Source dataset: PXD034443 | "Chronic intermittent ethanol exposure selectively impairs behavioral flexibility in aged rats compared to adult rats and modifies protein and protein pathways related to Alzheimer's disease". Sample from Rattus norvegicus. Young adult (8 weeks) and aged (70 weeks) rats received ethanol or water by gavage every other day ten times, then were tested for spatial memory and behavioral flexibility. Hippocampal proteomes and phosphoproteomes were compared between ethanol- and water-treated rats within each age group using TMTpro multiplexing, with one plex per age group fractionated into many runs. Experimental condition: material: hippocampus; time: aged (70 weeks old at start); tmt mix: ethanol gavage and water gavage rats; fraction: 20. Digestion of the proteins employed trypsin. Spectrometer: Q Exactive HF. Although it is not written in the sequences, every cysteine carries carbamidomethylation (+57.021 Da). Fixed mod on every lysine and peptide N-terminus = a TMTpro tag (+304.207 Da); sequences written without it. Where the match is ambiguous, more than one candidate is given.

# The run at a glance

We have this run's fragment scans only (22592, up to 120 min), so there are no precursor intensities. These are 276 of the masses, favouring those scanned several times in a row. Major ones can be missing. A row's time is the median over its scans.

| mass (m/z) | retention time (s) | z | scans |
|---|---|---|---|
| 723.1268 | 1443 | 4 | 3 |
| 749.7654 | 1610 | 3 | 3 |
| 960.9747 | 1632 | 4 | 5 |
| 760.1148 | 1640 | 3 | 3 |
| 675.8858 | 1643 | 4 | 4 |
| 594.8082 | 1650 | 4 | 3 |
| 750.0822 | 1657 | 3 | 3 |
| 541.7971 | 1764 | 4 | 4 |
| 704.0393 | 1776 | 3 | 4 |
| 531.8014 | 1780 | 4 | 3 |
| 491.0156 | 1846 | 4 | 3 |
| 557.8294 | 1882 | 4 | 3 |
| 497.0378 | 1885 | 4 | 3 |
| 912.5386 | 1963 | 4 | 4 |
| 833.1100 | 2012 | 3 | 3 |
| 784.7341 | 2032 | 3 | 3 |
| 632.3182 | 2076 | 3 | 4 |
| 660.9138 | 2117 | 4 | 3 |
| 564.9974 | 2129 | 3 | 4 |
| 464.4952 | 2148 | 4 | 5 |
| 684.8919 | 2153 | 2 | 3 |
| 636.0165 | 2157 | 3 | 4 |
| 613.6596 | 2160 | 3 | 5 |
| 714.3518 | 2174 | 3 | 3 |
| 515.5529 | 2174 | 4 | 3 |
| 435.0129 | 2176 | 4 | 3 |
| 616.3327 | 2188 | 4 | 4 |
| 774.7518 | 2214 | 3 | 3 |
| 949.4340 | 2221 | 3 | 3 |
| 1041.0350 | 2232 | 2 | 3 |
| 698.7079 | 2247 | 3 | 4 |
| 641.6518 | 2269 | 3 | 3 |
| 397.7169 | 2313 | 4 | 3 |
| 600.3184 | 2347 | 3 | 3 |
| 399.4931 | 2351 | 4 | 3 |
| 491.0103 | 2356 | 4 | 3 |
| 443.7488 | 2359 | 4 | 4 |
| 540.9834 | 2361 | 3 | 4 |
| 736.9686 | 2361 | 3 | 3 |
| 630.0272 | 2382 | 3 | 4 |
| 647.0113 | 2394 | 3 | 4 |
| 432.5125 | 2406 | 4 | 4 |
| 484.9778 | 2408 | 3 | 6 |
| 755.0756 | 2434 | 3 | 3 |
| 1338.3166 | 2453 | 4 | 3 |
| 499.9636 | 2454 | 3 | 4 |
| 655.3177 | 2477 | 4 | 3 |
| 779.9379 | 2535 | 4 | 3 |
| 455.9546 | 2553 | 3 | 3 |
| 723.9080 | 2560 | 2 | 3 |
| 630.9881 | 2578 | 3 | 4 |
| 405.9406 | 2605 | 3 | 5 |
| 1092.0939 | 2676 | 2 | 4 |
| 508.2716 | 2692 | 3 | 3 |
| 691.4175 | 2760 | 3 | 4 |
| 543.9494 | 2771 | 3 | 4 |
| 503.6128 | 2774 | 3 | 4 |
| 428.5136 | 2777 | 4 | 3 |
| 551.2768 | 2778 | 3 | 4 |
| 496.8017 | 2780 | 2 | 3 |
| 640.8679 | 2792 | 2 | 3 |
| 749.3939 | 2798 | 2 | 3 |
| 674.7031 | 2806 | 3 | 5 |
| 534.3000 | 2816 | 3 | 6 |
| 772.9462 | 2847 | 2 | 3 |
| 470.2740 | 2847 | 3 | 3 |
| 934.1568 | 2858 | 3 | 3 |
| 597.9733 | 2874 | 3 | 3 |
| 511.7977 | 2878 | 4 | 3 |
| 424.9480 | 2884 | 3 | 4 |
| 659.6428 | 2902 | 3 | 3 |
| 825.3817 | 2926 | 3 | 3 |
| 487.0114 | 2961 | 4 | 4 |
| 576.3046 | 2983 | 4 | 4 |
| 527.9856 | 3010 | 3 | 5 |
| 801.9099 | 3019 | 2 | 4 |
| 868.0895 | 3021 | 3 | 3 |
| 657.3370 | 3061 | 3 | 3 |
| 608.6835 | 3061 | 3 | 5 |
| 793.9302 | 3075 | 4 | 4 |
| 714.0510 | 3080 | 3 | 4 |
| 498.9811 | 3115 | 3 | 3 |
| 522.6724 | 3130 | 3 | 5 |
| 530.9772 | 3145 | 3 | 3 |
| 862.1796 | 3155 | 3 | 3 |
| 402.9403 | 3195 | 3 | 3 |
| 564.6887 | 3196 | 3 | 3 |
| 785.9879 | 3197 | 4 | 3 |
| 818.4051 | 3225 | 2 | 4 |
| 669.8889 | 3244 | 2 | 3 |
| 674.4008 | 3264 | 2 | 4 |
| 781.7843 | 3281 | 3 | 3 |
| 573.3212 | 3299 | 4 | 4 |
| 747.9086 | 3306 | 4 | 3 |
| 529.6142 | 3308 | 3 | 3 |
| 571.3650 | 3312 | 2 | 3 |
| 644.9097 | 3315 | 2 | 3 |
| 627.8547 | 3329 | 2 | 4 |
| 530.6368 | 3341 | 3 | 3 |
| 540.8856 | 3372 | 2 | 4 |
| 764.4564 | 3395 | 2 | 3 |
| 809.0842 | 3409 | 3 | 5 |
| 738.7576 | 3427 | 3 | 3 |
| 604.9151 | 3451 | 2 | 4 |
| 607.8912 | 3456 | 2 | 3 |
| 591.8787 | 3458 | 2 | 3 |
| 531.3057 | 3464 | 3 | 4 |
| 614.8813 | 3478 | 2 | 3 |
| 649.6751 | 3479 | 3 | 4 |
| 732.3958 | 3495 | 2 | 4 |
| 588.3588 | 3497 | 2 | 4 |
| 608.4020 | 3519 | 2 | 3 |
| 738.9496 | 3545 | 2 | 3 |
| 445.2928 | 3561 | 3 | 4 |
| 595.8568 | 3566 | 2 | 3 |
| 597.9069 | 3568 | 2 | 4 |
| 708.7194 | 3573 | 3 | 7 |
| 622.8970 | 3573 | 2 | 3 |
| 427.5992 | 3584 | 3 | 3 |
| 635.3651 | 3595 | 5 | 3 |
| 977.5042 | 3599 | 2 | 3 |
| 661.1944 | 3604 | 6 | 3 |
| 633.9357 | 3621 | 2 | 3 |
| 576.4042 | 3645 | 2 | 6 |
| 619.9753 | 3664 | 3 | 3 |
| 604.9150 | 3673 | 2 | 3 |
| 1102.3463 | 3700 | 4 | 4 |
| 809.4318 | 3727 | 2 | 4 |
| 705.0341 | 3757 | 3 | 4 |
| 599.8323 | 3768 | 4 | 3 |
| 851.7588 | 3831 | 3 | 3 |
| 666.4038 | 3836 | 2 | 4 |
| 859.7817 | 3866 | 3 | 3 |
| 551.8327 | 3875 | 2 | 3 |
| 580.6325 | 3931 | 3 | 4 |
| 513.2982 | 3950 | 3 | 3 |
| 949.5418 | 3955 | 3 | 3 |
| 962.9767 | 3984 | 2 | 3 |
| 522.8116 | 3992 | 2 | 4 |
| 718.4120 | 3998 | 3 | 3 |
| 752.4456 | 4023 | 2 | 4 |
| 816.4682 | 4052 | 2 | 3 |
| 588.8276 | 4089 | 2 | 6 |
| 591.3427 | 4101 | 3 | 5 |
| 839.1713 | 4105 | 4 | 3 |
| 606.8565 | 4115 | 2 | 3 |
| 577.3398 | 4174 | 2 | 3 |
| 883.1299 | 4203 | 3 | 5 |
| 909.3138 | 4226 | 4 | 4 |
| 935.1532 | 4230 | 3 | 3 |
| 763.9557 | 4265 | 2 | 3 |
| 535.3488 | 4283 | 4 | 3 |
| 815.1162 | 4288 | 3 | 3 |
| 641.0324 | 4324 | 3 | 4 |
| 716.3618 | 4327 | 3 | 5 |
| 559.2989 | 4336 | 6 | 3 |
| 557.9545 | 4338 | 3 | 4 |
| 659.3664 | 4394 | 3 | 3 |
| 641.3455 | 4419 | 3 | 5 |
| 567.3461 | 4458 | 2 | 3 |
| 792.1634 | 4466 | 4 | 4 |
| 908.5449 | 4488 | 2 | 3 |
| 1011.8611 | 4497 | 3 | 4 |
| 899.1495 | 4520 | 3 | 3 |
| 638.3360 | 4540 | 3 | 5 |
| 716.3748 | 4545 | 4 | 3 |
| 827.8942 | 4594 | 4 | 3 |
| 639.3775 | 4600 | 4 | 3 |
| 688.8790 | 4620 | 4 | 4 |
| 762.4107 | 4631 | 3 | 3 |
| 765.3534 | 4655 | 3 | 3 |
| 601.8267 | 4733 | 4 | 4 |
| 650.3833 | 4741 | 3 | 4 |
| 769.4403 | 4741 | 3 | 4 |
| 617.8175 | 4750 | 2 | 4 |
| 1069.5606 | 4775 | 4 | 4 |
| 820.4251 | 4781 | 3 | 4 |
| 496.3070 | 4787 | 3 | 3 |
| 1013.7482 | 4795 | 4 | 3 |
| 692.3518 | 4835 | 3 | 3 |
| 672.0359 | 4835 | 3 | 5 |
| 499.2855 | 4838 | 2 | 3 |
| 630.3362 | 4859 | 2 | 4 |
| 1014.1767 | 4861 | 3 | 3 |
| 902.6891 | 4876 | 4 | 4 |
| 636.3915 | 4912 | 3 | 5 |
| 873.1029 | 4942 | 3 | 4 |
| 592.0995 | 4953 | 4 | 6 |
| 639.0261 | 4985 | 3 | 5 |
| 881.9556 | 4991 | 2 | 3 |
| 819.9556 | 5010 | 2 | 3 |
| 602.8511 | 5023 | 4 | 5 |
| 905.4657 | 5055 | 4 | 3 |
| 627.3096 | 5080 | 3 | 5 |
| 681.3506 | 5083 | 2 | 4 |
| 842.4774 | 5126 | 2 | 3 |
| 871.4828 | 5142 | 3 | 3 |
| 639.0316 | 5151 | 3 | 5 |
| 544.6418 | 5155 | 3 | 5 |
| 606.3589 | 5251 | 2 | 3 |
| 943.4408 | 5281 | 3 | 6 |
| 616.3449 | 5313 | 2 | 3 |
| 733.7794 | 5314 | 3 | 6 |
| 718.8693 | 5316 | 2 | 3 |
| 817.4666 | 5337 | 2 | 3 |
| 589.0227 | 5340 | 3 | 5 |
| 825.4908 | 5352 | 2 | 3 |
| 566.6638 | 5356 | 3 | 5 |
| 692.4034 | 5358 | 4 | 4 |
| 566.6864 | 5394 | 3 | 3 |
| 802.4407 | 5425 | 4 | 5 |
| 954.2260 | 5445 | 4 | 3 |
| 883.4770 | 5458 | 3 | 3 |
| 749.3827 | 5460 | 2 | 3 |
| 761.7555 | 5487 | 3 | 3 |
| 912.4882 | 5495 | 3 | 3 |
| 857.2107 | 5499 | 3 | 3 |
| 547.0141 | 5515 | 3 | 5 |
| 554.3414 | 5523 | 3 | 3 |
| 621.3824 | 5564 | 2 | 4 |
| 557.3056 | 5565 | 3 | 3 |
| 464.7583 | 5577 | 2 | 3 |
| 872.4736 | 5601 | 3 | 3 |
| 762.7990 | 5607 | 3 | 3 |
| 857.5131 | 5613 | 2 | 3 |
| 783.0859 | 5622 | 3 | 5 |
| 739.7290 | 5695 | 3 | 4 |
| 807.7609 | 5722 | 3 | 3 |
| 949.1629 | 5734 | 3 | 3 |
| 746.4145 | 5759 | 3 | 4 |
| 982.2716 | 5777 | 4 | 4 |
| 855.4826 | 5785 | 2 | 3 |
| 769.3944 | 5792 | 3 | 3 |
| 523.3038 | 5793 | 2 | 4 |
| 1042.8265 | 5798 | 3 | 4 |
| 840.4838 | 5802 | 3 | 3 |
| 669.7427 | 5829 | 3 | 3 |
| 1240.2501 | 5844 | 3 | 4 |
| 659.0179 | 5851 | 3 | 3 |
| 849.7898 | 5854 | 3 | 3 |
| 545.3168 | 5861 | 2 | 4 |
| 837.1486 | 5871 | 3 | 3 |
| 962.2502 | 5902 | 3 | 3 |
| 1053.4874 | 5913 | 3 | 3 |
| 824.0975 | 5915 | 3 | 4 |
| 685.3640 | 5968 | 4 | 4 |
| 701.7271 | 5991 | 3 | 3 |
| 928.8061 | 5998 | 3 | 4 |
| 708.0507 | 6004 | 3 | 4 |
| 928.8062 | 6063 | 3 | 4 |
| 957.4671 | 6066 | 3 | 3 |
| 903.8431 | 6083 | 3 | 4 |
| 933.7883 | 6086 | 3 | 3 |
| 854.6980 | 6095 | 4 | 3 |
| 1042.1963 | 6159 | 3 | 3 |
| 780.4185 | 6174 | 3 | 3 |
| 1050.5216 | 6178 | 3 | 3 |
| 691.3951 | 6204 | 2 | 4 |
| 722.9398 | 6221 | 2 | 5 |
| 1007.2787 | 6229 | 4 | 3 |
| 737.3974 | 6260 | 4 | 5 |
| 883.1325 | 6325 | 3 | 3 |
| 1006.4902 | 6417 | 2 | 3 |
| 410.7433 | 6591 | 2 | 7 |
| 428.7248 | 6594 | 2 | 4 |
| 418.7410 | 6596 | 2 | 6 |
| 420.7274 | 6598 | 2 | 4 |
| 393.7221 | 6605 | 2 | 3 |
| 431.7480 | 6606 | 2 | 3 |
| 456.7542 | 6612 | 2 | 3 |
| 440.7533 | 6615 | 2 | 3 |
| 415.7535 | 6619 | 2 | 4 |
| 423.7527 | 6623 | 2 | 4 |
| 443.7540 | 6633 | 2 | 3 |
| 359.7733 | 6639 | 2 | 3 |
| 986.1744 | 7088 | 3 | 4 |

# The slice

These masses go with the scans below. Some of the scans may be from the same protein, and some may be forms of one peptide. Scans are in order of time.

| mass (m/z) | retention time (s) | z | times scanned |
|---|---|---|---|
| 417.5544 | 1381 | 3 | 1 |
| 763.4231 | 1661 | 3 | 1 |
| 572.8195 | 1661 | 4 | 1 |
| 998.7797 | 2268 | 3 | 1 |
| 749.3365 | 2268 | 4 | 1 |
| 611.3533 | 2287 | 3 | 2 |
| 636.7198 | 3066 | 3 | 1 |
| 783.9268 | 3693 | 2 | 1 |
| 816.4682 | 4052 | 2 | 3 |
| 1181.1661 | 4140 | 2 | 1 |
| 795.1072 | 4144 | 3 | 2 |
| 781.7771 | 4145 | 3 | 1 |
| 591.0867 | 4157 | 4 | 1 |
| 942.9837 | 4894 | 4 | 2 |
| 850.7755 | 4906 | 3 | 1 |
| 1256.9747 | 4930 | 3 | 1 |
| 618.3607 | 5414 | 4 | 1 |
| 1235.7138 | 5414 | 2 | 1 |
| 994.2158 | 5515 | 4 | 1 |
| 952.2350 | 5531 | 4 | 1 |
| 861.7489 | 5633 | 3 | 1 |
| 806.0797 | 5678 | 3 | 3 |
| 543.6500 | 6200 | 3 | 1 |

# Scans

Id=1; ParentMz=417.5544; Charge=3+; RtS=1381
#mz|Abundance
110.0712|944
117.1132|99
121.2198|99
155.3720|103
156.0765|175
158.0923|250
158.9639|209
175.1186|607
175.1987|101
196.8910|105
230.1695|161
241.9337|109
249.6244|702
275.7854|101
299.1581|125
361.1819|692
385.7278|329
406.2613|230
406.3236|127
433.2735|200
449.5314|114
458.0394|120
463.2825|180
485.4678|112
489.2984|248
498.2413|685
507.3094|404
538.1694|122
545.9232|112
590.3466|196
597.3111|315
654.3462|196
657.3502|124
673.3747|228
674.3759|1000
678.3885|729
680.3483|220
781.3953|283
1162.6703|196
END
Match: TTM[+15.9949]VHGER (prob. 99%)
Interpreted peaks: imm. H at 110.0712 | y1-NH3+ at 158.0923 | y1+ at 175.1186 | y4++ at 249.6244 | y5++ at 299.1581 | y3+ at 361.1819 | b1+ at 406.2613 | b2-H2O+ at 489.2984 | y4+ at 498.2413 | b2+ at 507.3094 | b3-CH4SO+ at 590.3466 | y5+ at 597.3111 | b3+ at 654.3462 | y6-CH4SO+ at 680.3483 | y7-CH4SO+ at 781.3953

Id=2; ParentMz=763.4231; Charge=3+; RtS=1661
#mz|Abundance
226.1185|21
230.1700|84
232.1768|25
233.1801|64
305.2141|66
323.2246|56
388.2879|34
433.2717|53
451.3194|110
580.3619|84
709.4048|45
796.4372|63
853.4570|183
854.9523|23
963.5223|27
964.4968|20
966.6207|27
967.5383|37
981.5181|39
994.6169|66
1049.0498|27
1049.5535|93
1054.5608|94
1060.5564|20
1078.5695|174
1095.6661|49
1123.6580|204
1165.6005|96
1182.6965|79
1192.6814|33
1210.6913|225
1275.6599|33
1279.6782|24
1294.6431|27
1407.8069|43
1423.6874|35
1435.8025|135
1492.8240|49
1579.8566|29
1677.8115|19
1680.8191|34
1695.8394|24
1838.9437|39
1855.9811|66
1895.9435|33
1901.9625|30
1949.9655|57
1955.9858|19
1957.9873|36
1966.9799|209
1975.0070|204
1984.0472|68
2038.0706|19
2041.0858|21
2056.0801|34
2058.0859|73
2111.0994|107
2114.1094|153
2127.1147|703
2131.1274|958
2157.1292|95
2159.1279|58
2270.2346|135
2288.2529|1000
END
Match: QKEESPQGSEEK (prob. 99%)
Interpreted peaks: intact tag at 305.2141 | b1+ at 433.2717 | y1+ at 451.3194 | y2+ at 580.3619 | y3+ at 709.4048 | y4+ at 796.4372 | y5+ at 853.4570 | b10++ at 854.9523 | y6-NH3+ at 964.4968 | a3+ at 966.6207 | y6+ at 981.5181 | b3+ at 994.6169 | y7-H2O+ at 1060.5564 | y7+ at 1078.5695 | a4+ at 1095.6661 | b4+ at 1123.6580 | y8+ at 1165.6005 | a5+ at 1182.6965 | b5-H2O+ at 1192.6814 | b5+ at 1210.6913 | y9+ at 1294.6431 | a7+ at 1407.8069 | y10+ at 1423.6874 | b7+ at 1435.8025 | b8+ at 1492.8240 | b9+ at 1579.8566 | y11+ at 1855.9811 | p+ at 2288.2529

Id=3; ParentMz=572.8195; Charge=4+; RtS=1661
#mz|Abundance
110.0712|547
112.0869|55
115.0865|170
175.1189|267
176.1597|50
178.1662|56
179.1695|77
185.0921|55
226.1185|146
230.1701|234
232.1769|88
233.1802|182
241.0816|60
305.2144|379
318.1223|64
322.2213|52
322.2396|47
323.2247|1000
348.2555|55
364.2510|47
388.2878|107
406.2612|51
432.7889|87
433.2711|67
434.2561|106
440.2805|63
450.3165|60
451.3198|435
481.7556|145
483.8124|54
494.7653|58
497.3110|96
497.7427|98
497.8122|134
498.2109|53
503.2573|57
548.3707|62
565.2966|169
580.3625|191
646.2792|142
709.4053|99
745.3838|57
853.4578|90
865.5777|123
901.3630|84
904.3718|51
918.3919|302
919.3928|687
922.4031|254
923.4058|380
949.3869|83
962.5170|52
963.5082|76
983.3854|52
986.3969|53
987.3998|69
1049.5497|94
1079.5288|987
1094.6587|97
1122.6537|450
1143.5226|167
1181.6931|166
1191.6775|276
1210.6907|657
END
Same neutral mass as scan 2, at another charge and at about the same time. The peaks in common include that scan's b1+, b5+, y1+, y2+, y3+ and y5+.
Match: QKEESPQGSEEK (prob. 99%)
Interpreted peaks: intact tag at 305.2144 | b1+ at 433.2711 | y1+ at 451.3198 | b3++ at 497.8122 | y2+ at 580.3625 | y3+ at 709.4053 | y5+ at 853.4578 | b2+ at 865.5777 | y6-H2O+ at 963.5082 | b5+ at 1210.6907

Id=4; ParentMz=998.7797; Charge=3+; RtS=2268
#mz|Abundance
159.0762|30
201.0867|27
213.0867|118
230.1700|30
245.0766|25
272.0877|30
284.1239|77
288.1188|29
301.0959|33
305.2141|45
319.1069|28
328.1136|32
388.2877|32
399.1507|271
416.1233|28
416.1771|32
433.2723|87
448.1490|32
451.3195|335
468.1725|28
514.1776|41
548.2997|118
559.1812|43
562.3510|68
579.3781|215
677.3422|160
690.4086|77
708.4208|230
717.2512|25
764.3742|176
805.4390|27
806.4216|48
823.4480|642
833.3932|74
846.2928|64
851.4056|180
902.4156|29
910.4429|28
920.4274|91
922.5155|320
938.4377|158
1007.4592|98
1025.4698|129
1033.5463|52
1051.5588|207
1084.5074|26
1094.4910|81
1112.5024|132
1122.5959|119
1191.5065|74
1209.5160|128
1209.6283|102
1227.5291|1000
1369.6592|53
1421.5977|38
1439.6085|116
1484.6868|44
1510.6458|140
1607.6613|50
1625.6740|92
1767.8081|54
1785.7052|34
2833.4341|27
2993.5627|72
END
Match: QDESSSSSDPDADCSAEVDEQK (prob. 99%)
Interpreted peaks: int(SA) at 159.0762 | int(AE) at 201.0867 | int(DP) at 213.0867 | int(DE) at 245.0766 | int(PDA) at 284.1239 | int(SAE) at 288.1188 | int(CSA-H2O) at 301.0959 | intact tag at 305.2141 | int(CSA) at 319.1069 | int(DPD) at 328.1136 | int(DPDA) at 399.1507 | b1+ at 433.2723 | int(CSAE) at 448.1490 | y1+ at 451.3195 | b2+ at 548.2997 | int(PDADC) at 559.1812 | y2-NH3+ at 562.3510 | y2+ at 579.3781 | b3+ at 677.3422 | y3-H2O+ at 690.4086 | y3+ at 708.4208 | b4+ at 764.3742 | y4-H2O+ at 805.4390 | y4-NH3+ at 806.4216 | y4+ at 823.4480 | b5-H2O+ at 833.3932 | b5+ at 851.4056 | a6+ at 910.4429 | b6-H2O+ at 920.4274 | y5+ at 922.5155 | b6+ at 938.4377 | b7-H2O+ at 1007.4592 | b7+ at 1025.4698 | y6-H2O+ at 1033.5463 | y6+ at 1051.5588 | a8+ at 1084.5074 | b8-H2O+ at 1094.4910 | b8+ at 1112.5024 | y7+ at 1122.5959 | b9-H2O+ at 1209.5160 | y8+ at 1209.6283 | b9+ at 1227.5291 | y9+ at 1369.6592 | b11-H2O+ at 1421.5977 | b11+ at 1439.6085 | y10+ at 1484.6868 | b12+ at 1510.6458 | b13-H2O+ at 1607.6613 | b13+ at 1625.6740 | y13+ at 1767.8081 | b14+ at 1785.7052

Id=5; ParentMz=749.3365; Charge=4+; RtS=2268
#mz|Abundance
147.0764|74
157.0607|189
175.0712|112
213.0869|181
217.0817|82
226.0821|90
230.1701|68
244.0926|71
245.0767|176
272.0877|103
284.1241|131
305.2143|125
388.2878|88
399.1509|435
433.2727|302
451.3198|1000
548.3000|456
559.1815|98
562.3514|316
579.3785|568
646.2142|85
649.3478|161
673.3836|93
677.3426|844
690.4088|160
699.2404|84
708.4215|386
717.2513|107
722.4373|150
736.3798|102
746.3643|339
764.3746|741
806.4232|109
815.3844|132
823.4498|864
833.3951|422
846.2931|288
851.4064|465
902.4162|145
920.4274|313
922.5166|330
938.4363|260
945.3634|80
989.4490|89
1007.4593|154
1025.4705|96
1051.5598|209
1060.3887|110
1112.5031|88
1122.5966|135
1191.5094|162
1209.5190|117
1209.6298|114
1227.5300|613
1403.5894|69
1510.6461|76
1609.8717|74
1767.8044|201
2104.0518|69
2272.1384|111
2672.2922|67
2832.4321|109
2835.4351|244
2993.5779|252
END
Same neutral mass as scan 4, in a different charge state and at about the same time. The peaks in common include that scan's y2+, y3+, y4+, y5+, y6+, y7+, y8+ and y13+.
Match: QDESSSSSDPDADCSAEVDEQK (prob. 99%)
Interpreted peaks: int(SS-CO) at 147.0764 | int(SS-H2O) at 157.0607 | int(SS) at 175.0712 | int(DP) at 213.0869 | int(ES) at 217.0817 | int(DE) at 245.0767 | int(PDA) at 284.1241 | intact tag at 305.2143 | int(DPDA) at 399.1509 | b1+ at 433.2727 | y1+ at 451.3198 | b2+ at 548.3000 | int(PDADC) at 559.1815 | y2-NH3+ at 562.3514 | y2+ at 579.3785 | int(PDADCS) at 646.2142 | a3+ at 649.3478 | b3+ at 677.3426 | y3-H2O+ at 690.4088 | y3+ at 708.4215 | a4+ at 736.3798 | b4-H2O+ at 746.3643 | b4+ at 764.3746 | y4-NH3+ at 806.4232 | y4+ at 823.4498 | b5-H2O+ at 833.3951 | b5+ at 851.4064 | b6-H2O+ at 920.4274 | y5+ at 922.5166 | b6+ at 938.4363 | b7-H2O+ at 1007.4593 | b7+ at 1025.4705 | y6+ at 1051.5598 | b8+ at 1112.5031 | y7+ at 1122.5966 | b9-H2O+ at 1209.5190 | y8+ at 1209.6298 | b9+ at 1227.5300 | b12+ at 1510.6461 | y13+ at 1767.8044

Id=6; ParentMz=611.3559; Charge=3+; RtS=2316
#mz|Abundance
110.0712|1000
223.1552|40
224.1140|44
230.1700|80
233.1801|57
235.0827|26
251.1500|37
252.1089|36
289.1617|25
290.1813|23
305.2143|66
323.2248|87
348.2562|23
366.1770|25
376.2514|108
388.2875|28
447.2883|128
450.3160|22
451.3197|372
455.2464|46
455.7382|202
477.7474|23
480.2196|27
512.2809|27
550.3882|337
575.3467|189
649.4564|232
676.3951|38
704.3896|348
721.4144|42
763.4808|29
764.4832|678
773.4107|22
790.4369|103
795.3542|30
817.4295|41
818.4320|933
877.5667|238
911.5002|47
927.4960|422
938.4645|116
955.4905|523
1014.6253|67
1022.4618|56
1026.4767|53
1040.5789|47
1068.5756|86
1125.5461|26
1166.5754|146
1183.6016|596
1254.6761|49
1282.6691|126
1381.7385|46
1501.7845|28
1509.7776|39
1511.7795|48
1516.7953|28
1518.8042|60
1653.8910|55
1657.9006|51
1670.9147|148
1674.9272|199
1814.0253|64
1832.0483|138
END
Match: AAQENHIDVVK (prob. 99%)
Interpreted peaks: imm. H at 110.0712 | int(HI-CO) at 223.1552 | int(NH-CO) at 224.1140 | int(HI) at 251.1500 | int(NH) at 252.1089 | intact tag at 305.2143 | a1+ at 348.2562 | int(HID) at 366.1770 | b1+ at 376.2514 | b2+ at 447.2883 | y1+ at 451.3197 | int(NHID) at 480.2196 | y2+ at 550.3882 | b3+ at 575.3467 | y3+ at 649.4564 | a4+ at 676.3951 | b4+ at 704.3896 | y4+ at 764.4832 | a5+ at 790.4369 | b5+ at 818.4320 | y5+ at 877.5667 | a6+ at 927.4960 | b6-NH3+ at 938.4645 | b6+ at 955.4905 | y6+ at 1014.6253 | a7+ at 1040.5789 | b7+ at 1068.5756 | b8-NH3+ at 1166.5754 | b8+ at 1183.6016 | a9+ at 1254.6761 | b9+ at 1282.6691 | b10+ at 1381.7385 | p+ at 1832.0483

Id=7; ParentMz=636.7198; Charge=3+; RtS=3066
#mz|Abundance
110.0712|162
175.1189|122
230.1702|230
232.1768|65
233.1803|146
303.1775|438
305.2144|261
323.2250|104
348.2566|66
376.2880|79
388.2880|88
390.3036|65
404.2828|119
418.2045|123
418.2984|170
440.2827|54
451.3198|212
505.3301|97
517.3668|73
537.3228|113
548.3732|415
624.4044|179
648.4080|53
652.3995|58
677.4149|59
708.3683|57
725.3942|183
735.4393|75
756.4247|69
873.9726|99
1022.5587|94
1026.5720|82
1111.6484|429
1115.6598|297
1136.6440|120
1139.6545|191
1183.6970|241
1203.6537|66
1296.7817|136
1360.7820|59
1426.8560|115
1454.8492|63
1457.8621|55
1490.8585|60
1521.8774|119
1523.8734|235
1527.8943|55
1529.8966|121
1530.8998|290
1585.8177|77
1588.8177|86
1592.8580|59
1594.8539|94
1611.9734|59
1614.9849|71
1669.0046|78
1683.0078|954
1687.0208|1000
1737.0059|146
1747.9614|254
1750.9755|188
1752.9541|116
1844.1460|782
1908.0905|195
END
Match: LSFM[+15.9949]KEPK (prob. 90%)
Interpreted peaks: intact tag at 305.2144 | a1+ at 390.3036 | b1+ at 418.2984 | y1+ at 451.3198 | b2+ at 505.3301 | y2+ at 548.3732 | a3+ at 624.4044 | b3+ at 652.3995 | y3+ at 677.4149 | b4-CH4SO+ at 735.4393 | b6-CH4SO+ at 1296.7817 | b6+ at 1360.7820 | y7-CH4SO+ at 1426.8560 | y7+ at 1490.8585

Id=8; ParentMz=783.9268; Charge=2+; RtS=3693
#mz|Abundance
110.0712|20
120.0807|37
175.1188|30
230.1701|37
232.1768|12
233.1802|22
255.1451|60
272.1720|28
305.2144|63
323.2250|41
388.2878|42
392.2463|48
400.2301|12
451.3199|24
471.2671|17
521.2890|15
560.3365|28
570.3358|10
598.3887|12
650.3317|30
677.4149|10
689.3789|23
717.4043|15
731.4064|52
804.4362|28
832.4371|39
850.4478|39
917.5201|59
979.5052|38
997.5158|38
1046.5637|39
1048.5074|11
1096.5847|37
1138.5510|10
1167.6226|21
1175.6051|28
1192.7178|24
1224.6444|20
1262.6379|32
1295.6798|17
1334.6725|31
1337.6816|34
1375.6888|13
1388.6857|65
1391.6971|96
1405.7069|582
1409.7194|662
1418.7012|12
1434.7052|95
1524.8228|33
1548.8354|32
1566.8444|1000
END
Match: SEELSFVAGAPR (prob. 99%)
Interpreted peaks: imm. F at 120.0807 | y1+ at 175.1188 | y2-NH3+ at 255.1451 | y2+ at 272.1720 | intact tag at 305.2144 | b1+ at 392.2463 | y4+ at 400.2301 | y5+ at 471.2671 | b2+ at 521.2890 | y6+ at 570.3358 | b3+ at 650.3317 | y7+ at 717.4043 | y8+ at 804.4362 | b5-H2O+ at 832.4371 | b5+ at 850.4478 | y9+ at 917.5201 | b6-H2O+ at 979.5052 | b6+ at 997.5158 | y10+ at 1046.5637 | b7+ at 1096.5847 | b8+ at 1167.6226 | y11+ at 1175.6051 | b9+ at 1224.6444 | b10+ at 1295.6798 | p+ at 1566.8444

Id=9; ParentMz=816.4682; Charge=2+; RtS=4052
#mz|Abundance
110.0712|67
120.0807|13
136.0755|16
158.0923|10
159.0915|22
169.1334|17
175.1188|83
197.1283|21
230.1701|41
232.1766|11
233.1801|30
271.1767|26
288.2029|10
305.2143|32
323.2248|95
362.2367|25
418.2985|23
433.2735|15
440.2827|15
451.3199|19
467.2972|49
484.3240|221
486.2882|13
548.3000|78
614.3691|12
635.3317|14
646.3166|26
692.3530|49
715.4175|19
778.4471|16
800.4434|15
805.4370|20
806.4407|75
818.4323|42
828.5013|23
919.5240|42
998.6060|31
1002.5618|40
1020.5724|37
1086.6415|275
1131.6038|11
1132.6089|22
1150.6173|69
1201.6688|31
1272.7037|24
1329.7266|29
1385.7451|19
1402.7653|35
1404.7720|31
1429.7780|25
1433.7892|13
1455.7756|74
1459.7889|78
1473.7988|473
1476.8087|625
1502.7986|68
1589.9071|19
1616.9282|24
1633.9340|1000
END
Match: GADSGLLTEPVIR (prob. 90%)
Interpreted peaks: y1-NH3+ at 158.0923 | y1+ at 175.1188 | y2-NH3+ at 271.1767 | y2+ at 288.2029 | intact tag at 305.2143 | b1+ at 362.2367 | b2+ at 433.2735 | y4-NH3+ at 467.2972 | y4+ at 484.3240 | b3+ at 548.3000 | b4+ at 635.3317 | b5+ at 692.3530 | b6+ at 805.4370

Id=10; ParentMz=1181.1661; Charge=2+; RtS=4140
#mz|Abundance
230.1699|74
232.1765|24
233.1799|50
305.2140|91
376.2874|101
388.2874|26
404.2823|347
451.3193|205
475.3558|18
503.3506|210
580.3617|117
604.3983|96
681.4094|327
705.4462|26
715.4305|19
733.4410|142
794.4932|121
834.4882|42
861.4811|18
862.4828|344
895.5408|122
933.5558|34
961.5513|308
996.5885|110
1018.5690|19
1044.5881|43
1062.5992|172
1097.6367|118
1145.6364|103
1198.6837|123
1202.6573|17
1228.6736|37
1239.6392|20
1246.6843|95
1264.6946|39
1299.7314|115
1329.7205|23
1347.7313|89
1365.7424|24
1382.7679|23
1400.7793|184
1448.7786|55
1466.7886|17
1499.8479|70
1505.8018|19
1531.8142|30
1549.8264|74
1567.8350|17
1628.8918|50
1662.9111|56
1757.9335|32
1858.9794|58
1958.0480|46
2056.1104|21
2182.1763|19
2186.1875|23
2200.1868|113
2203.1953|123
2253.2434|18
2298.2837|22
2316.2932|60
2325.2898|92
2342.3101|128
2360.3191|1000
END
Match: VVTEEVTTTTTTITEK (prob. 99%)
Interpreted peaks: intact tag at 305.2140 | a1+ at 376.2874 | b1+ at 404.2823 | y1+ at 451.3193 | a2+ at 475.3558 | b2+ at 503.3506 | y2+ at 580.3617 | b3+ at 604.3983 | y3+ at 681.4094 | a4+ at 705.4462 | b4-H2O+ at 715.4305 | b4+ at 733.4410 | y4+ at 794.4932 | a5+ at 834.4882 | b5+ at 862.4828 | y5+ at 895.5408 | a6+ at 933.5558 | b6+ at 961.5513 | y6+ at 996.5885 | b7-H2O+ at 1044.5881 | b7+ at 1062.5992 | y7+ at 1097.6367 | b8-H2O+ at 1145.6364 | y8+ at 1198.6837 | b9-H2O+ at 1246.6843 | b9+ at 1264.6946 | y9+ at 1299.7314 | b10-H2O+ at 1347.7313 | b10+ at 1365.7424 | y10-H2O+ at 1382.7679 | y10+ at 1400.7793 | b11-H2O+ at 1448.7786 | b11+ at 1466.7886 | y11+ at 1499.8479 | b12-H2O+ at 1549.8264 | b12+ at 1567.8350 | y12+ at 1628.8918 | b13-H2O+ at 1662.9111 | y13+ at 1757.9335 | y14+ at 1858.9794 | y15+ at 1958.0480

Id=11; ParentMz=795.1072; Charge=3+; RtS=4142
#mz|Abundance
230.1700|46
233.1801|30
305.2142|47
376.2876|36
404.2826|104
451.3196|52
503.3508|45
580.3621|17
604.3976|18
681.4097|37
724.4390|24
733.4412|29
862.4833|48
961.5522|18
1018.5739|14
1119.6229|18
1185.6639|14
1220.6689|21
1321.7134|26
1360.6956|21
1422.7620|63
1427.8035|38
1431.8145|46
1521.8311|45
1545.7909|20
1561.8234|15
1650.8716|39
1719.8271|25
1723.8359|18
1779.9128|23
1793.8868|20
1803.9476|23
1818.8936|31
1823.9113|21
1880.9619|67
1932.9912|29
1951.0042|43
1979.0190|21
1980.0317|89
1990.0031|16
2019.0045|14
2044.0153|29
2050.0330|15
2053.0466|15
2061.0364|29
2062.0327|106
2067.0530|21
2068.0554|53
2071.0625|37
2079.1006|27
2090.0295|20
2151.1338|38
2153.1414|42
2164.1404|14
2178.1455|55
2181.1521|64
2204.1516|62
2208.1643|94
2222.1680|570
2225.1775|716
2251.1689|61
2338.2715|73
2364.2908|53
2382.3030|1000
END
Match: not identified

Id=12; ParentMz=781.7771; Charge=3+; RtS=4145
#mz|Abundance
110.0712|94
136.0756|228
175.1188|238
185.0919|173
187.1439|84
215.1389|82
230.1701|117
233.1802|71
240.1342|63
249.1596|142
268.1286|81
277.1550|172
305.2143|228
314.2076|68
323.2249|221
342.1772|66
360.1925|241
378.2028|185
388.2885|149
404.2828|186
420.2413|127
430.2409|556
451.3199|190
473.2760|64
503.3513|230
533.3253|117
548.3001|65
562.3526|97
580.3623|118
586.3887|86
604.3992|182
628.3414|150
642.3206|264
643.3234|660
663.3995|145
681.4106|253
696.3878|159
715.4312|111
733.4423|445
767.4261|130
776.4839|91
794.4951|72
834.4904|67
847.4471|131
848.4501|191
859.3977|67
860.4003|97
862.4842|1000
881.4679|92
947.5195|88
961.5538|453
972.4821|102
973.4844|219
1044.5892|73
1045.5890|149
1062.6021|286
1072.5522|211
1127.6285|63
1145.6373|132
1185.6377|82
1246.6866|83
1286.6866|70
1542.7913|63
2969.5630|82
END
Against scan 10, the neutral mass is about 18.01 Da lighter. The peaks in common include scan 10's b4+, b5+, b6+, b7+, y1+, y2+, y3+ and y4+. Shifted by that mass: that scan's b9+ to 1246.6866.
Match: VVTEEVTT[-18.0106]TTTTITEK (prob. 75%)
Interpreted peaks: intact tag at 305.2143 | b1+ at 404.2828 | y1+ at 451.3199 | b2+ at 503.3513 | y2-H2O+ at 562.3526 | y2+ at 580.3623 | b3-H2O+ at 586.3887 | b3+ at 604.3992 | y3-H2O+ at 663.3995 | y3+ at 681.4106 | b4-H2O+ at 715.4312 | b4+ at 733.4423 | y4-H2O+ at 776.4839 | y4+ at 794.4951 | a5+ at 834.4904 | b5+ at 862.4842 | b6+ at 961.5538 | b7-H2O+ at 1044.5892 | b7+ at 1062.6021 | b8-H2O+ at 1127.6285 | b8+ at 1145.6373 | b9+ at 1246.6866

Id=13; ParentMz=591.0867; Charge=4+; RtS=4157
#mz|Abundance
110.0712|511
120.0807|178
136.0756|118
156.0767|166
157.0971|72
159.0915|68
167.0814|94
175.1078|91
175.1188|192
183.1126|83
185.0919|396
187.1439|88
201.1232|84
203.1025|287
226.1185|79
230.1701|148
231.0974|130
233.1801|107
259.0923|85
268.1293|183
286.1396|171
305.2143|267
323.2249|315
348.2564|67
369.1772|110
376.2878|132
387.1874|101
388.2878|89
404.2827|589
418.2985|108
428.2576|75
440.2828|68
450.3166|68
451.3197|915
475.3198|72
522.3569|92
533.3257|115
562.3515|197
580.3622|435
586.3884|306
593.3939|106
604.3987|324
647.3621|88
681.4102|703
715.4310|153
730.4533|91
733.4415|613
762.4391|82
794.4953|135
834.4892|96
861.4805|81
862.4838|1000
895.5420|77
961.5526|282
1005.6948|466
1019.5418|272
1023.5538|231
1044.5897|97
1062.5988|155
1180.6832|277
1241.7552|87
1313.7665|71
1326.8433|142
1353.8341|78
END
Same neutral mass as scan 10, in a different charge state and at about the same time. The peaks in common include that scan's b5+, b6+, b7+, y1+, y2+, y3+, y4+ and y5+.
Match: VVTEEVTTTTTTITEK (prob. 99%)
Interpreted peaks: int(TT-CO) at 175.1078 | int(VT-H2O) at 183.1126 | int(TT-H2O) at 185.0919 | int(VT) at 201.1232 | int(TT) at 203.1025 | int(TE) at 231.0974 | int(EE) at 259.0923 | intact tag at 305.2143 | a1+ at 376.2878 | b1+ at 404.2827 | y1+ at 451.3197 | y2-H2O+ at 562.3515 | y2+ at 580.3622 | b3-H2O+ at 586.3884 | b3+ at 604.3987 | y3+ at 681.4102 | b4-H2O+ at 715.4310 | b4+ at 733.4415 | y4+ at 794.4953 | a5+ at 834.4892 | b5+ at 862.4838 | y5+ at 895.5420 | b6+ at 961.5526 | b7-H2O+ at 1044.5897 | b7+ at 1062.5988 | y8-H2O+ at 1180.6832

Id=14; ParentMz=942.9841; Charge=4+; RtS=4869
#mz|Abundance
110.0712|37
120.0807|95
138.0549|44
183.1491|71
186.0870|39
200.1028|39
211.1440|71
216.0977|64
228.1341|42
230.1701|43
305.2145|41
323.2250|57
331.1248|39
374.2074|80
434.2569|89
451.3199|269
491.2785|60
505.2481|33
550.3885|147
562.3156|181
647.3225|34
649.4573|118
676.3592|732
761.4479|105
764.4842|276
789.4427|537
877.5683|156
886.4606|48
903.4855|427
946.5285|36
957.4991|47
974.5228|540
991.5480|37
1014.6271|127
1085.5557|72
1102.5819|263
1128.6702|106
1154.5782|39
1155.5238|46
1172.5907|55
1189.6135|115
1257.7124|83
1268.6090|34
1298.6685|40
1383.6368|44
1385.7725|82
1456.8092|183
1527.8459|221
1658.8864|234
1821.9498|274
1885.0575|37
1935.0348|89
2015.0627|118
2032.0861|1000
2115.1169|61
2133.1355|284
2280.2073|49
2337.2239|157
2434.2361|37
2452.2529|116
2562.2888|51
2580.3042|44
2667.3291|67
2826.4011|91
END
Against scan 6, the neutral mass is about 1936.86 Da heavier. The peaks in common include that scan's y1+, y2+, y3+, y4+, y5+ and y6+.
Match: EGANINAQSQN[+0.9840]GFTPLYMAAQENHIDVVK (prob. 95%)
Interpreted peaks: imm. H at 110.0712 | imm. F at 120.0807 | int(PL-CO) at 183.1491 | int(AN) at 186.0870 | int(AQ) at 200.1028 | int(PL) at 211.1440 | int(QS) at 216.0977 | int(NI) at 228.1341 | intact tag at 305.2145 | int(SQN[+0.9840]) at 331.1248 | int(PLY) at 374.2074 | b1+ at 434.2569 | y1+ at 451.3199 | b2+ at 491.2785 | int(PLYM) at 505.2481 | y2+ at 550.3885 | b3+ at 562.3156 | int(PLYMAA) at 647.3225 | y3+ at 649.4573 | b4+ at 676.3592 | a5+ at 761.4479 | y4+ at 764.4842 | b5+ at 789.4427 | y5+ at 877.5683 | b6-NH3+ at 886.4606 | b6+ at 903.4855 | a7+ at 946.5285 | b7-NH3+ at 957.4991 | b7+ at 974.5228 | y6+ at 1014.6271 | b8-NH3+ at 1085.5557 | b8+ at 1102.5819 | y7+ at 1128.6702 | b9-NH3+ at 1172.5907 | b9+ at 1189.6135 | y8+ at 1257.7124 | y9+ at 1385.7725 | y10+ at 1456.8092 | y11+ at 1527.8459 | y12+ at 1658.8864 | y13+ at 1821.9498 | y14+ at 1935.0348 | y15-NH3+ at 2015.0627 | y15+ at 2032.0861 | y16-H2O+ at 2115.1169 | y16+ at 2133.1355 | y17+ at 2280.2073 | y18+ at 2337.2239 | y19-H2O+ at 2434.2361 | y19+ at 2452.2529 | y20-H2O+ at 2562.2888 | y20+ at 2580.3042 | y21+ at 2667.3291

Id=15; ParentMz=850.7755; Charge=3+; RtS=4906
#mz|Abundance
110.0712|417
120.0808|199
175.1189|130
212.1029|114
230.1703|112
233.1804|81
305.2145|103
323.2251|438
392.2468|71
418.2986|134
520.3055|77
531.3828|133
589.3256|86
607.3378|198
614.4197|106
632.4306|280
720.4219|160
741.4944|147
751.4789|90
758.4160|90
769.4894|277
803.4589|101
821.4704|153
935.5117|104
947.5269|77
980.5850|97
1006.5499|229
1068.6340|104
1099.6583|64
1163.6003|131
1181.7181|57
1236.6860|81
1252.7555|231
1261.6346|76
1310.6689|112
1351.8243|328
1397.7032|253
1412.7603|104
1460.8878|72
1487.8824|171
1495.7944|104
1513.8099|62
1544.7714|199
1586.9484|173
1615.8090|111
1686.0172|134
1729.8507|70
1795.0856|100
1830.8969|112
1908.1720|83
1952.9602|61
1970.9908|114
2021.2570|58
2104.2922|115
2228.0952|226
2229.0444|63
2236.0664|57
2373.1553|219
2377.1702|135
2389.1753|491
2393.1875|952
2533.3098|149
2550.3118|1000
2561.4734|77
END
Match: no peptide assigned

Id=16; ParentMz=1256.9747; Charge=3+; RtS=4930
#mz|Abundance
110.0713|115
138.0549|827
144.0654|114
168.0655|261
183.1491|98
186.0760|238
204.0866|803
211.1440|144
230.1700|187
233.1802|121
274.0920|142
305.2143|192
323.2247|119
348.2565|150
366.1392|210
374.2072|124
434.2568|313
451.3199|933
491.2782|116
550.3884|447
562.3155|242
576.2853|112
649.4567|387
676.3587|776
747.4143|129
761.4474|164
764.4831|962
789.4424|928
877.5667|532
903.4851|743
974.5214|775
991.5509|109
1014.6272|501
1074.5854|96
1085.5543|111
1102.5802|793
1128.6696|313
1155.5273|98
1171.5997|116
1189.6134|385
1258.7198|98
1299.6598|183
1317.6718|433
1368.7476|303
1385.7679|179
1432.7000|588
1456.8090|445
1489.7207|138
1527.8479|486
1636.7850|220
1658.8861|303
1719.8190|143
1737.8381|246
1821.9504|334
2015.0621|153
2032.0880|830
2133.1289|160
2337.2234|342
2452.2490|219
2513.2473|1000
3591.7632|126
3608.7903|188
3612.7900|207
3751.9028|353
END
Same neutral mass as scan 14, in a different charge state. The peaks in common include that scan's y10+, y11+, y12+, y13+, y15+, y16+, y18+ and y19+.
Match: EGANINAQSQN[+0.9840]GFTPLYMAAQENHIDVVK (prob. 98%)
Interpreted peaks: imm. H at 110.0713 | int(PL-CO) at 183.1491 | int(PL) at 211.1440 | intact tag at 305.2143 | int(PLY) at 374.2072 | b1+ at 434.2568 | y1+ at 451.3199 | b2+ at 491.2782 | y2+ at 550.3884 | b3+ at 562.3155 | int(PLYMA) at 576.2853 | y3+ at 649.4567 | b4+ at 676.3587 | a5+ at 761.4474 | y4+ at 764.4831 | b5+ at 789.4424 | y5+ at 877.5667 | b6+ at 903.4851 | b7+ at 974.5214 | y6+ at 1014.6272 | a8+ at 1074.5854 | b8-NH3+ at 1085.5543 | b8+ at 1102.5802 | y7+ at 1128.6696 | b9-H2O+ at 1171.5997 | b9+ at 1189.6134 | b10-H2O+ at 1299.6598 | b10+ at 1317.6718 | y9-NH3+ at 1368.7476 | y9+ at 1385.7679 | b11+ at 1432.7000 | y10+ at 1456.8090 | b12+ at 1489.7207 | y11+ at 1527.8479 | b13+ at 1636.7850 | y12+ at 1658.8861 | b14-H2O+ at 1719.8190 | b14+ at 1737.8381 | y13+ at 1821.9504 | y15-NH3+ at 2015.0621 | y15+ at 2032.0880 | y16+ at 2133.1289 | y18+ at 2337.2234 | y19+ at 2452.2490

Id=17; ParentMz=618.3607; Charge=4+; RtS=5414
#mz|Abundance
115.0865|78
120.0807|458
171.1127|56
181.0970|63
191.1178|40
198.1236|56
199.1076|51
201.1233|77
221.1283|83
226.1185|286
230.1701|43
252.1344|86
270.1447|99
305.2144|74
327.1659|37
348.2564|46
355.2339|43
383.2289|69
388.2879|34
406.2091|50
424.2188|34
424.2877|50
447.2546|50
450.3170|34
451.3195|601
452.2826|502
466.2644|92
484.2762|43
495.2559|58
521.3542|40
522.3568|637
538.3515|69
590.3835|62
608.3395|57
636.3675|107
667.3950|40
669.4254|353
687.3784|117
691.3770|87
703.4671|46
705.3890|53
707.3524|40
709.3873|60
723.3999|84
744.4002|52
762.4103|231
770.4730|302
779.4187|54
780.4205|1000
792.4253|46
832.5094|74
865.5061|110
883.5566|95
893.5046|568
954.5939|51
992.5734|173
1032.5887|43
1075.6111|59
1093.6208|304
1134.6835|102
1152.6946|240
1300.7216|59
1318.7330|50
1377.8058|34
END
Match: FPSSGLVTPQPTALTFAK (prob. 99%)
Interpreted peaks: imm. F at 120.0807 | int(GL) at 171.1127 | int(TP-H2O) at 181.0970 | int(PQ-CO) at 198.1236 | int(TP) at 199.1076 | int(VT) at 201.1233 | int(PQ) at 226.1185 | int(PTA-H2O) at 252.1344 | int(PTA) at 270.1447 | intact tag at 305.2144 | int(TPQ) at 327.1659 | int(PTAL) at 383.2289 | int(TPQP) at 424.2188 | a1+ at 424.2877 | y1+ at 451.3195 | b1+ at 452.2826 | int(PTALT) at 484.2762 | int(PQPTA) at 495.2559 | y2+ at 522.3568 | int(PQPTAL) at 608.3395 | b3+ at 636.3675 | y3+ at 669.4254 | b4-H2O+ at 705.3890 | b4+ at 723.3999 | b5-H2O+ at 762.4103 | y4+ at 770.4730 | b5+ at 780.4205 | y14-H2O++ at 865.5061 | y5+ at 883.5566 | b6+ at 893.5046 | y6+ at 954.5939 | b7+ at 992.5734 | b8-H2O+ at 1075.6111 | b8+ at 1093.6208 | y8-H2O+ at 1134.6835 | y8+ at 1152.6946 | b10-H2O+ at 1300.7216 | b10+ at 1318.7330 | y10+ at 1377.8058

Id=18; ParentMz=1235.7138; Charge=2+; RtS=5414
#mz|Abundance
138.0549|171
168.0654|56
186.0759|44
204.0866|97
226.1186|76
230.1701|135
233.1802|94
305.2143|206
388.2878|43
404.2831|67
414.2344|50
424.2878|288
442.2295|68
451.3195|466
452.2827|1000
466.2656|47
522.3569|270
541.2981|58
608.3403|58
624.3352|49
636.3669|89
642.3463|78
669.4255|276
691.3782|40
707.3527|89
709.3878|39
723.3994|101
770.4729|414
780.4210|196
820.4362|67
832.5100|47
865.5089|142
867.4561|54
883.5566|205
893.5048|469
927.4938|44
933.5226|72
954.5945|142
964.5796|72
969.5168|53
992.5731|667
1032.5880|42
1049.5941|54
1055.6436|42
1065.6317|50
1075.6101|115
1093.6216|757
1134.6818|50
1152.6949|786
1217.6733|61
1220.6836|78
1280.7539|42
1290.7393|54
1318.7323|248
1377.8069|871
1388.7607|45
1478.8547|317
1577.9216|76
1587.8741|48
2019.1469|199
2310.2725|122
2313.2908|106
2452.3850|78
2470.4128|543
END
Same neutral mass as scan 17, in a different charge state and at about the same time. Shared peaks include that scan's y1+, y2+, y3+, y4+, y5+, y6+, y8+ and y10+.
Match: FPSSGLVTPQPTALTFAK (prob. 99%)
Interpreted peaks: int(PQ) at 226.1186 | intact tag at 305.2143 | a1+ at 424.2878 | int(PSSGL) at 442.2295 | y1+ at 451.3195 | b1+ at 452.2827 | y2+ at 522.3569 | int(PSSGLV) at 541.2981 | int(PQPTAL) at 608.3403 | b3+ at 636.3669 | y3+ at 669.4255 | b4+ at 723.3994 | y4+ at 770.4729 | b5+ at 780.4210 | y14-H2O++ at 865.5089 | y5+ at 883.5566 | b6+ at 893.5048 | y6+ at 954.5945 | a7+ at 964.5796 | b7+ at 992.5731 | y7+ at 1055.6436 | a8+ at 1065.6317 | b8-H2O+ at 1075.6101 | b8+ at 1093.6216 | y8-H2O+ at 1134.6818 | y8+ at 1152.6949 | y9+ at 1280.7539 | a10+ at 1290.7393 | b10+ at 1318.7323 | y10+ at 1377.8069 | y11+ at 1478.8547 | y12+ at 1577.9216 | b13+ at 1587.8741 | y17+ at 2019.1469 | p+ at 2470.4128

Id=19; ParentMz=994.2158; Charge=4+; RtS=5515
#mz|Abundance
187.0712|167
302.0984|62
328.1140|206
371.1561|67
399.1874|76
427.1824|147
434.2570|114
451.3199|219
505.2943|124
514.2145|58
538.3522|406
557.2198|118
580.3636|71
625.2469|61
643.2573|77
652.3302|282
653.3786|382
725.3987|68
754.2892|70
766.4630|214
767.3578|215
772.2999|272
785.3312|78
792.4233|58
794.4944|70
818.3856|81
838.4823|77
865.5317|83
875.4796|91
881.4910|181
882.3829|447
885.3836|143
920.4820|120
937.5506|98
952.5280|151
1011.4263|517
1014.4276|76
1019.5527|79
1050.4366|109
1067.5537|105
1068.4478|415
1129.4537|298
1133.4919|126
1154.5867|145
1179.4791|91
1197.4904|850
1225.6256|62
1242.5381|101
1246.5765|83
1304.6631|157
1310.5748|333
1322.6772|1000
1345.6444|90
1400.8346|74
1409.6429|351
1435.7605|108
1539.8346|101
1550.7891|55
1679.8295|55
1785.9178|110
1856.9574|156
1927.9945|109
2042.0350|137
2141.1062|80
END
Match: EAM[+15.9949]DDEGELVPDDVSEEIEDLPASDADLDSK isolated at M+1 (prob. 99%)
Interpreted peaks: int(EG) at 187.0712 | int(DEG) at 302.0984 | int(PDD) at 328.1140 | int(PASD) at 371.1561 | int(VPDD) at 427.1824 | b1+ at 434.2570 | y1+ at 451.3199 | b2+ at 505.2943 | int(PDDVS) at 514.2145 | y2+ at 538.3522 | int(PASDAD) at 557.2198 | int(PDDVSE) at 643.2573 | b3+ at 652.3302 | y3+ at 653.3786 | y4+ at 766.4630 | b4+ at 767.3578 | b5-CH4SO+ at 818.3856 | y5+ at 881.4910 | b5+ at 882.3829 | y6+ at 952.5280 | b6+ at 1011.4263 | b7-H2O+ at 1050.4366 | y7+ at 1067.5537 | b7+ at 1068.4478 | b8-CH4SO+ at 1133.4919 | y8+ at 1154.5867 | b8-H2O+ at 1179.4791 | b8+ at 1197.4904 | y9+ at 1225.6256 | b9-CH4SO+ at 1246.5765 | y10-H2O+ at 1304.6631 | b9+ at 1310.5748 | y10+ at 1322.6772 | b10-CH4SO+ at 1345.6444 | b10+ at 1409.6429 | y11+ at 1435.7605 | y12+ at 1550.7891 | y13+ at 1679.8295

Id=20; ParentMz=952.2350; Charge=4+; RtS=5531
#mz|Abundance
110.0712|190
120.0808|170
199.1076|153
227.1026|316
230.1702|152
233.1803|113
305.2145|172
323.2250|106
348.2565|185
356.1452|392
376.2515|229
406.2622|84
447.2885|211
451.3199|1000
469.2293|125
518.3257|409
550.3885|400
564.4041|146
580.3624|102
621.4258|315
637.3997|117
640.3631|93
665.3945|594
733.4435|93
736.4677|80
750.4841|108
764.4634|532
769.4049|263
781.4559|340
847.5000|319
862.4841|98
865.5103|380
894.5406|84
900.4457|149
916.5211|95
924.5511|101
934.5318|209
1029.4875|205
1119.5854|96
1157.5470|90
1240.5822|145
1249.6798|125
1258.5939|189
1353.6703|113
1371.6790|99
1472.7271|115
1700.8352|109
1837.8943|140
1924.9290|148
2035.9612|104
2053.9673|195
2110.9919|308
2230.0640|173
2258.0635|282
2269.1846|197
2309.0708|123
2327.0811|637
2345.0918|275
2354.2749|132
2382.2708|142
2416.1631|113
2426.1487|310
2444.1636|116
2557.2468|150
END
Match: TYAEMEQTITLDHSEGFSVLPEELCAVK (prob. 99%)
Interpreted peaks: imm. H at 110.0712 | imm. F at 120.0808 | int(PE-CO) at 199.1076 | int(PE) at 227.1026 | intact tag at 305.2145 | int(PEE) at 356.1452 | b1+ at 406.2622 | y1+ at 451.3199 | int(LPEE) at 469.2293 | y2+ at 550.3885 | y3+ at 621.4258 | b3+ at 640.3631 | b4+ at 769.4049 | y4+ at 781.4559 | y5+ at 894.5406 | b5+ at 900.4457 | b6+ at 1029.4875 | b7+ at 1157.5470 | b8-H2O+ at 1240.5822 | y8+ at 1249.6798 | b8+ at 1258.5939 | b9-H2O+ at 1353.6703 | b9+ at 1371.6790 | b10+ at 1472.7271 | b12+ at 1700.8352 | b13+ at 1837.8943 | b14+ at 1924.9290 | b15-H2O+ at 2035.9612 | b15+ at 2053.9673 | b16+ at 2110.9919 | a17+ at 2230.0640 | b17+ at 2258.0635 | b18-H2O+ at 2327.0811 | b18+ at 2345.0918 | a19+ at 2416.1631 | b19-H2O+ at 2426.1487 | b19+ at 2444.1636 | b20+ at 2557.2468

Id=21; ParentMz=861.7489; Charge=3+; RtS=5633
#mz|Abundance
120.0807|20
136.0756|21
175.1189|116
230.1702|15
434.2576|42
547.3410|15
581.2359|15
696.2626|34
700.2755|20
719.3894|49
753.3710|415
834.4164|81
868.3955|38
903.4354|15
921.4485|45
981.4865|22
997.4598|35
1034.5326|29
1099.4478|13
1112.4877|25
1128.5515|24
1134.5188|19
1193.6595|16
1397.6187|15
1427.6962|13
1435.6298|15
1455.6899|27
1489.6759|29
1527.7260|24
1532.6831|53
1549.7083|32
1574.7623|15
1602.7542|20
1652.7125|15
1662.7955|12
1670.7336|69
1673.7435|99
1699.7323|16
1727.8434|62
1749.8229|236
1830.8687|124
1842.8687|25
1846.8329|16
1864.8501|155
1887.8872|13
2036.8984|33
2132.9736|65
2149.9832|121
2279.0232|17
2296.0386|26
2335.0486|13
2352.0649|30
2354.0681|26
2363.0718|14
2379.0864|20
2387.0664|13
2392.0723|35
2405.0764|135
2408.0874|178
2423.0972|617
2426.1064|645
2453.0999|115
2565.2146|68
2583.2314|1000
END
Match: no reliable match

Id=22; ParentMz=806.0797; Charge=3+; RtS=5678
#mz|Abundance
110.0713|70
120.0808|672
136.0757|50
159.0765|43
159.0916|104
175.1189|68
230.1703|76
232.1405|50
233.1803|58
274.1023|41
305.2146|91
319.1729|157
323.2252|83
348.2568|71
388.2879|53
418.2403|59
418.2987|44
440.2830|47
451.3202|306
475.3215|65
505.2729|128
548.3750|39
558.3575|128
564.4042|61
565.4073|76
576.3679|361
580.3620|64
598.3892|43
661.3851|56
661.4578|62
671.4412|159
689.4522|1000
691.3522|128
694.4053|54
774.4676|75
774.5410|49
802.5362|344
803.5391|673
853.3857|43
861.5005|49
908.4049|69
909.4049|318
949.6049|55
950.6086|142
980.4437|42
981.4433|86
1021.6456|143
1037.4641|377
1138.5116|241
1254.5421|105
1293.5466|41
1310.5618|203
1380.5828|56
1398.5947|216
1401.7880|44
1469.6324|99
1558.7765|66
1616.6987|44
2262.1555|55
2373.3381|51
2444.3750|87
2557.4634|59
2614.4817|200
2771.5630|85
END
Match: GLTLLFASGDTGAGCWSVSGR (prob. 99%)
Interpreted peaks: imm. F at 120.0808 | int(AS) at 159.0765 | imm. W at 159.0916 | y1+ at 175.1189 | y2+ at 232.1405 | int(GDT) at 274.1023 | intact tag at 305.2146 | y3+ at 319.1729 | y4+ at 418.2403 | b2+ at 475.3215 | y5+ at 505.2729 | a3+ at 548.3750 | b3-H2O+ at 558.3575 | b3+ at 576.3679 | a4+ at 661.4578 | b4-H2O+ at 671.4412 | b4+ at 689.4522 | y6+ at 691.3522 | a5+ at 774.5410 | b5+ at 802.5362 | y8+ at 908.4049 | b6+ at 949.6049

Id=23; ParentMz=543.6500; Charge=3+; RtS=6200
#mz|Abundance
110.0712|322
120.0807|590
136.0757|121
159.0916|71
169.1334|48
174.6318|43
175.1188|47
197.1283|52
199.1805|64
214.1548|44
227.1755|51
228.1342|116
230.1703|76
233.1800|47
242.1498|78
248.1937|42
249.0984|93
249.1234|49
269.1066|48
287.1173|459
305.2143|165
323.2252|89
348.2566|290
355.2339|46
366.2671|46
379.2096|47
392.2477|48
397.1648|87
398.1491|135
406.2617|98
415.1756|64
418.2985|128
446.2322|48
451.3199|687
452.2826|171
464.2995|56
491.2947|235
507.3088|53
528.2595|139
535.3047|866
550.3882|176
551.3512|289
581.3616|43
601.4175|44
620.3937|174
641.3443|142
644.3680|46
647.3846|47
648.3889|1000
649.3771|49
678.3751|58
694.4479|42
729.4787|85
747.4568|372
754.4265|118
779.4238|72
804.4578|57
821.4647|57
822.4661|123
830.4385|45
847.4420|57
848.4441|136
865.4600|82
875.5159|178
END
Match: TEIVQLLLQHM (prob. 99%)
Interpreted peaks: imm. H at 110.0712 | int(LL-CO) at 199.1805 | int(QL-CO) at 214.1548 | int(LL) at 227.1755 | int(VQ) at 228.1342 | int(QL) at 242.1498 | y2-H2O+ at 269.1066 | y2+ at 287.1173 | intact tag at 305.2143 | int(QLL) at 355.2339 | int(LQH) at 379.2096 | y3-H2O+ at 397.1648 | y3-NH3+ at 398.1491 | b1+ at 406.2617 | y3+ at 415.1756 | a2+ at 507.3088 | y4+ at 528.2595 | b2+ at 535.3047 | a3+ at 620.3937 | y5+ at 641.3443 | b3+ at 648.3889 | b4+ at 747.4568 | y6+ at 754.4265 | y7-NH3+ at 865.4600 | b5+ at 875.5159

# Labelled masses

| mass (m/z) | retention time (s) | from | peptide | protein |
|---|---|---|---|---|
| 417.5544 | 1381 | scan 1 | TTM[+15.9949]VHGER | Ank2 |
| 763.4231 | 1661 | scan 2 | QKEESPQGSEEK | Ank2 |
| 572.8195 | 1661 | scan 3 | QKEESPQGSEEK | Ank2 |
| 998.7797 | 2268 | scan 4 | QDESSSSSDPDADCSAEVDEQK | Ank2 |
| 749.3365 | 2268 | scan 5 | QDESSSSSDPDADCSAEVDEQK | Ank2 |
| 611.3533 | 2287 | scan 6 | AAQENHIDVVK | Ank2 |
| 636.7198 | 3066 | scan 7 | LSFM[+15.9949]KEPK | Ank2 |
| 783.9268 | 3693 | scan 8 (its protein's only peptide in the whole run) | SEELSFVAGAPR | Itga7 (rests on one peptide) |
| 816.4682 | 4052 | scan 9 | GADSGLLTEPVIR | Ank2 |
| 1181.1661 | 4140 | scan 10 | VVTEEVTTTTTTITEK | Ank2 |
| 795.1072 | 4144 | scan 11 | unlabelled | - |
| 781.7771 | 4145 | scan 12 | VVTEEVTT[-18.0106]TTTTITEK (uncertain) | Ank2, if the peptide is right |
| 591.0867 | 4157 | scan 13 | VVTEEVTTTTTTITEK | Ank2 |
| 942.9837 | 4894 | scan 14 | EGANINAQSQN[+0.9840]GFTPLYMAAQENHIDVVK | Ank2 |
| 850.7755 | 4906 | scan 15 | unlabelled | - |
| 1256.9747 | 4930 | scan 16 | EGANINAQSQN[+0.9840]GFTPLYMAAQENHIDVVK | Ank2 |
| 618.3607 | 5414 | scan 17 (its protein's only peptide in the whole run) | FPSSGLVTPQPTALTFAK | Aup1 (rests on one peptide) |
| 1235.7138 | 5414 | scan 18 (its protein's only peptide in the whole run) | FPSSGLVTPQPTALTFAK | Aup1 (rests on one peptide) |
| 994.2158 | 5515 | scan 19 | EAM[+15.9949]DDEGELVPDDVSEEIEDLPASDADLDSK isolated at M+1 | Ank2 |
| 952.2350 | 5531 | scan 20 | TYAEMEQTITLDHSEGFSVLPEELCAVK | Ank2 |
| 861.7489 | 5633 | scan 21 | unlabelled | - |
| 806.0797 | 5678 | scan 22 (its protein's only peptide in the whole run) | GLTLLFASGDTGAGCWSVSGR | Tpp1 (rests on one peptide) |
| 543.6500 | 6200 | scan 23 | TEIVQLLLQHM | Ank2 |

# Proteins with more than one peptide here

- Scans 1, 2, 3, 4, 5, 6, 7, 9, 10, 13, 14, 16, 19, 20 and 23: 11 peptides of Ankyrin 2 (Ank2, F1M5N3). These scans cover residues 115-143, 506-516, 811-826, 1391-1398, 1677-1688, 2577-2598, 2636-2648, 3132-3162, 3618-3645 and 3927-3934 of its 4017 residues. Scan 12 may belong here too.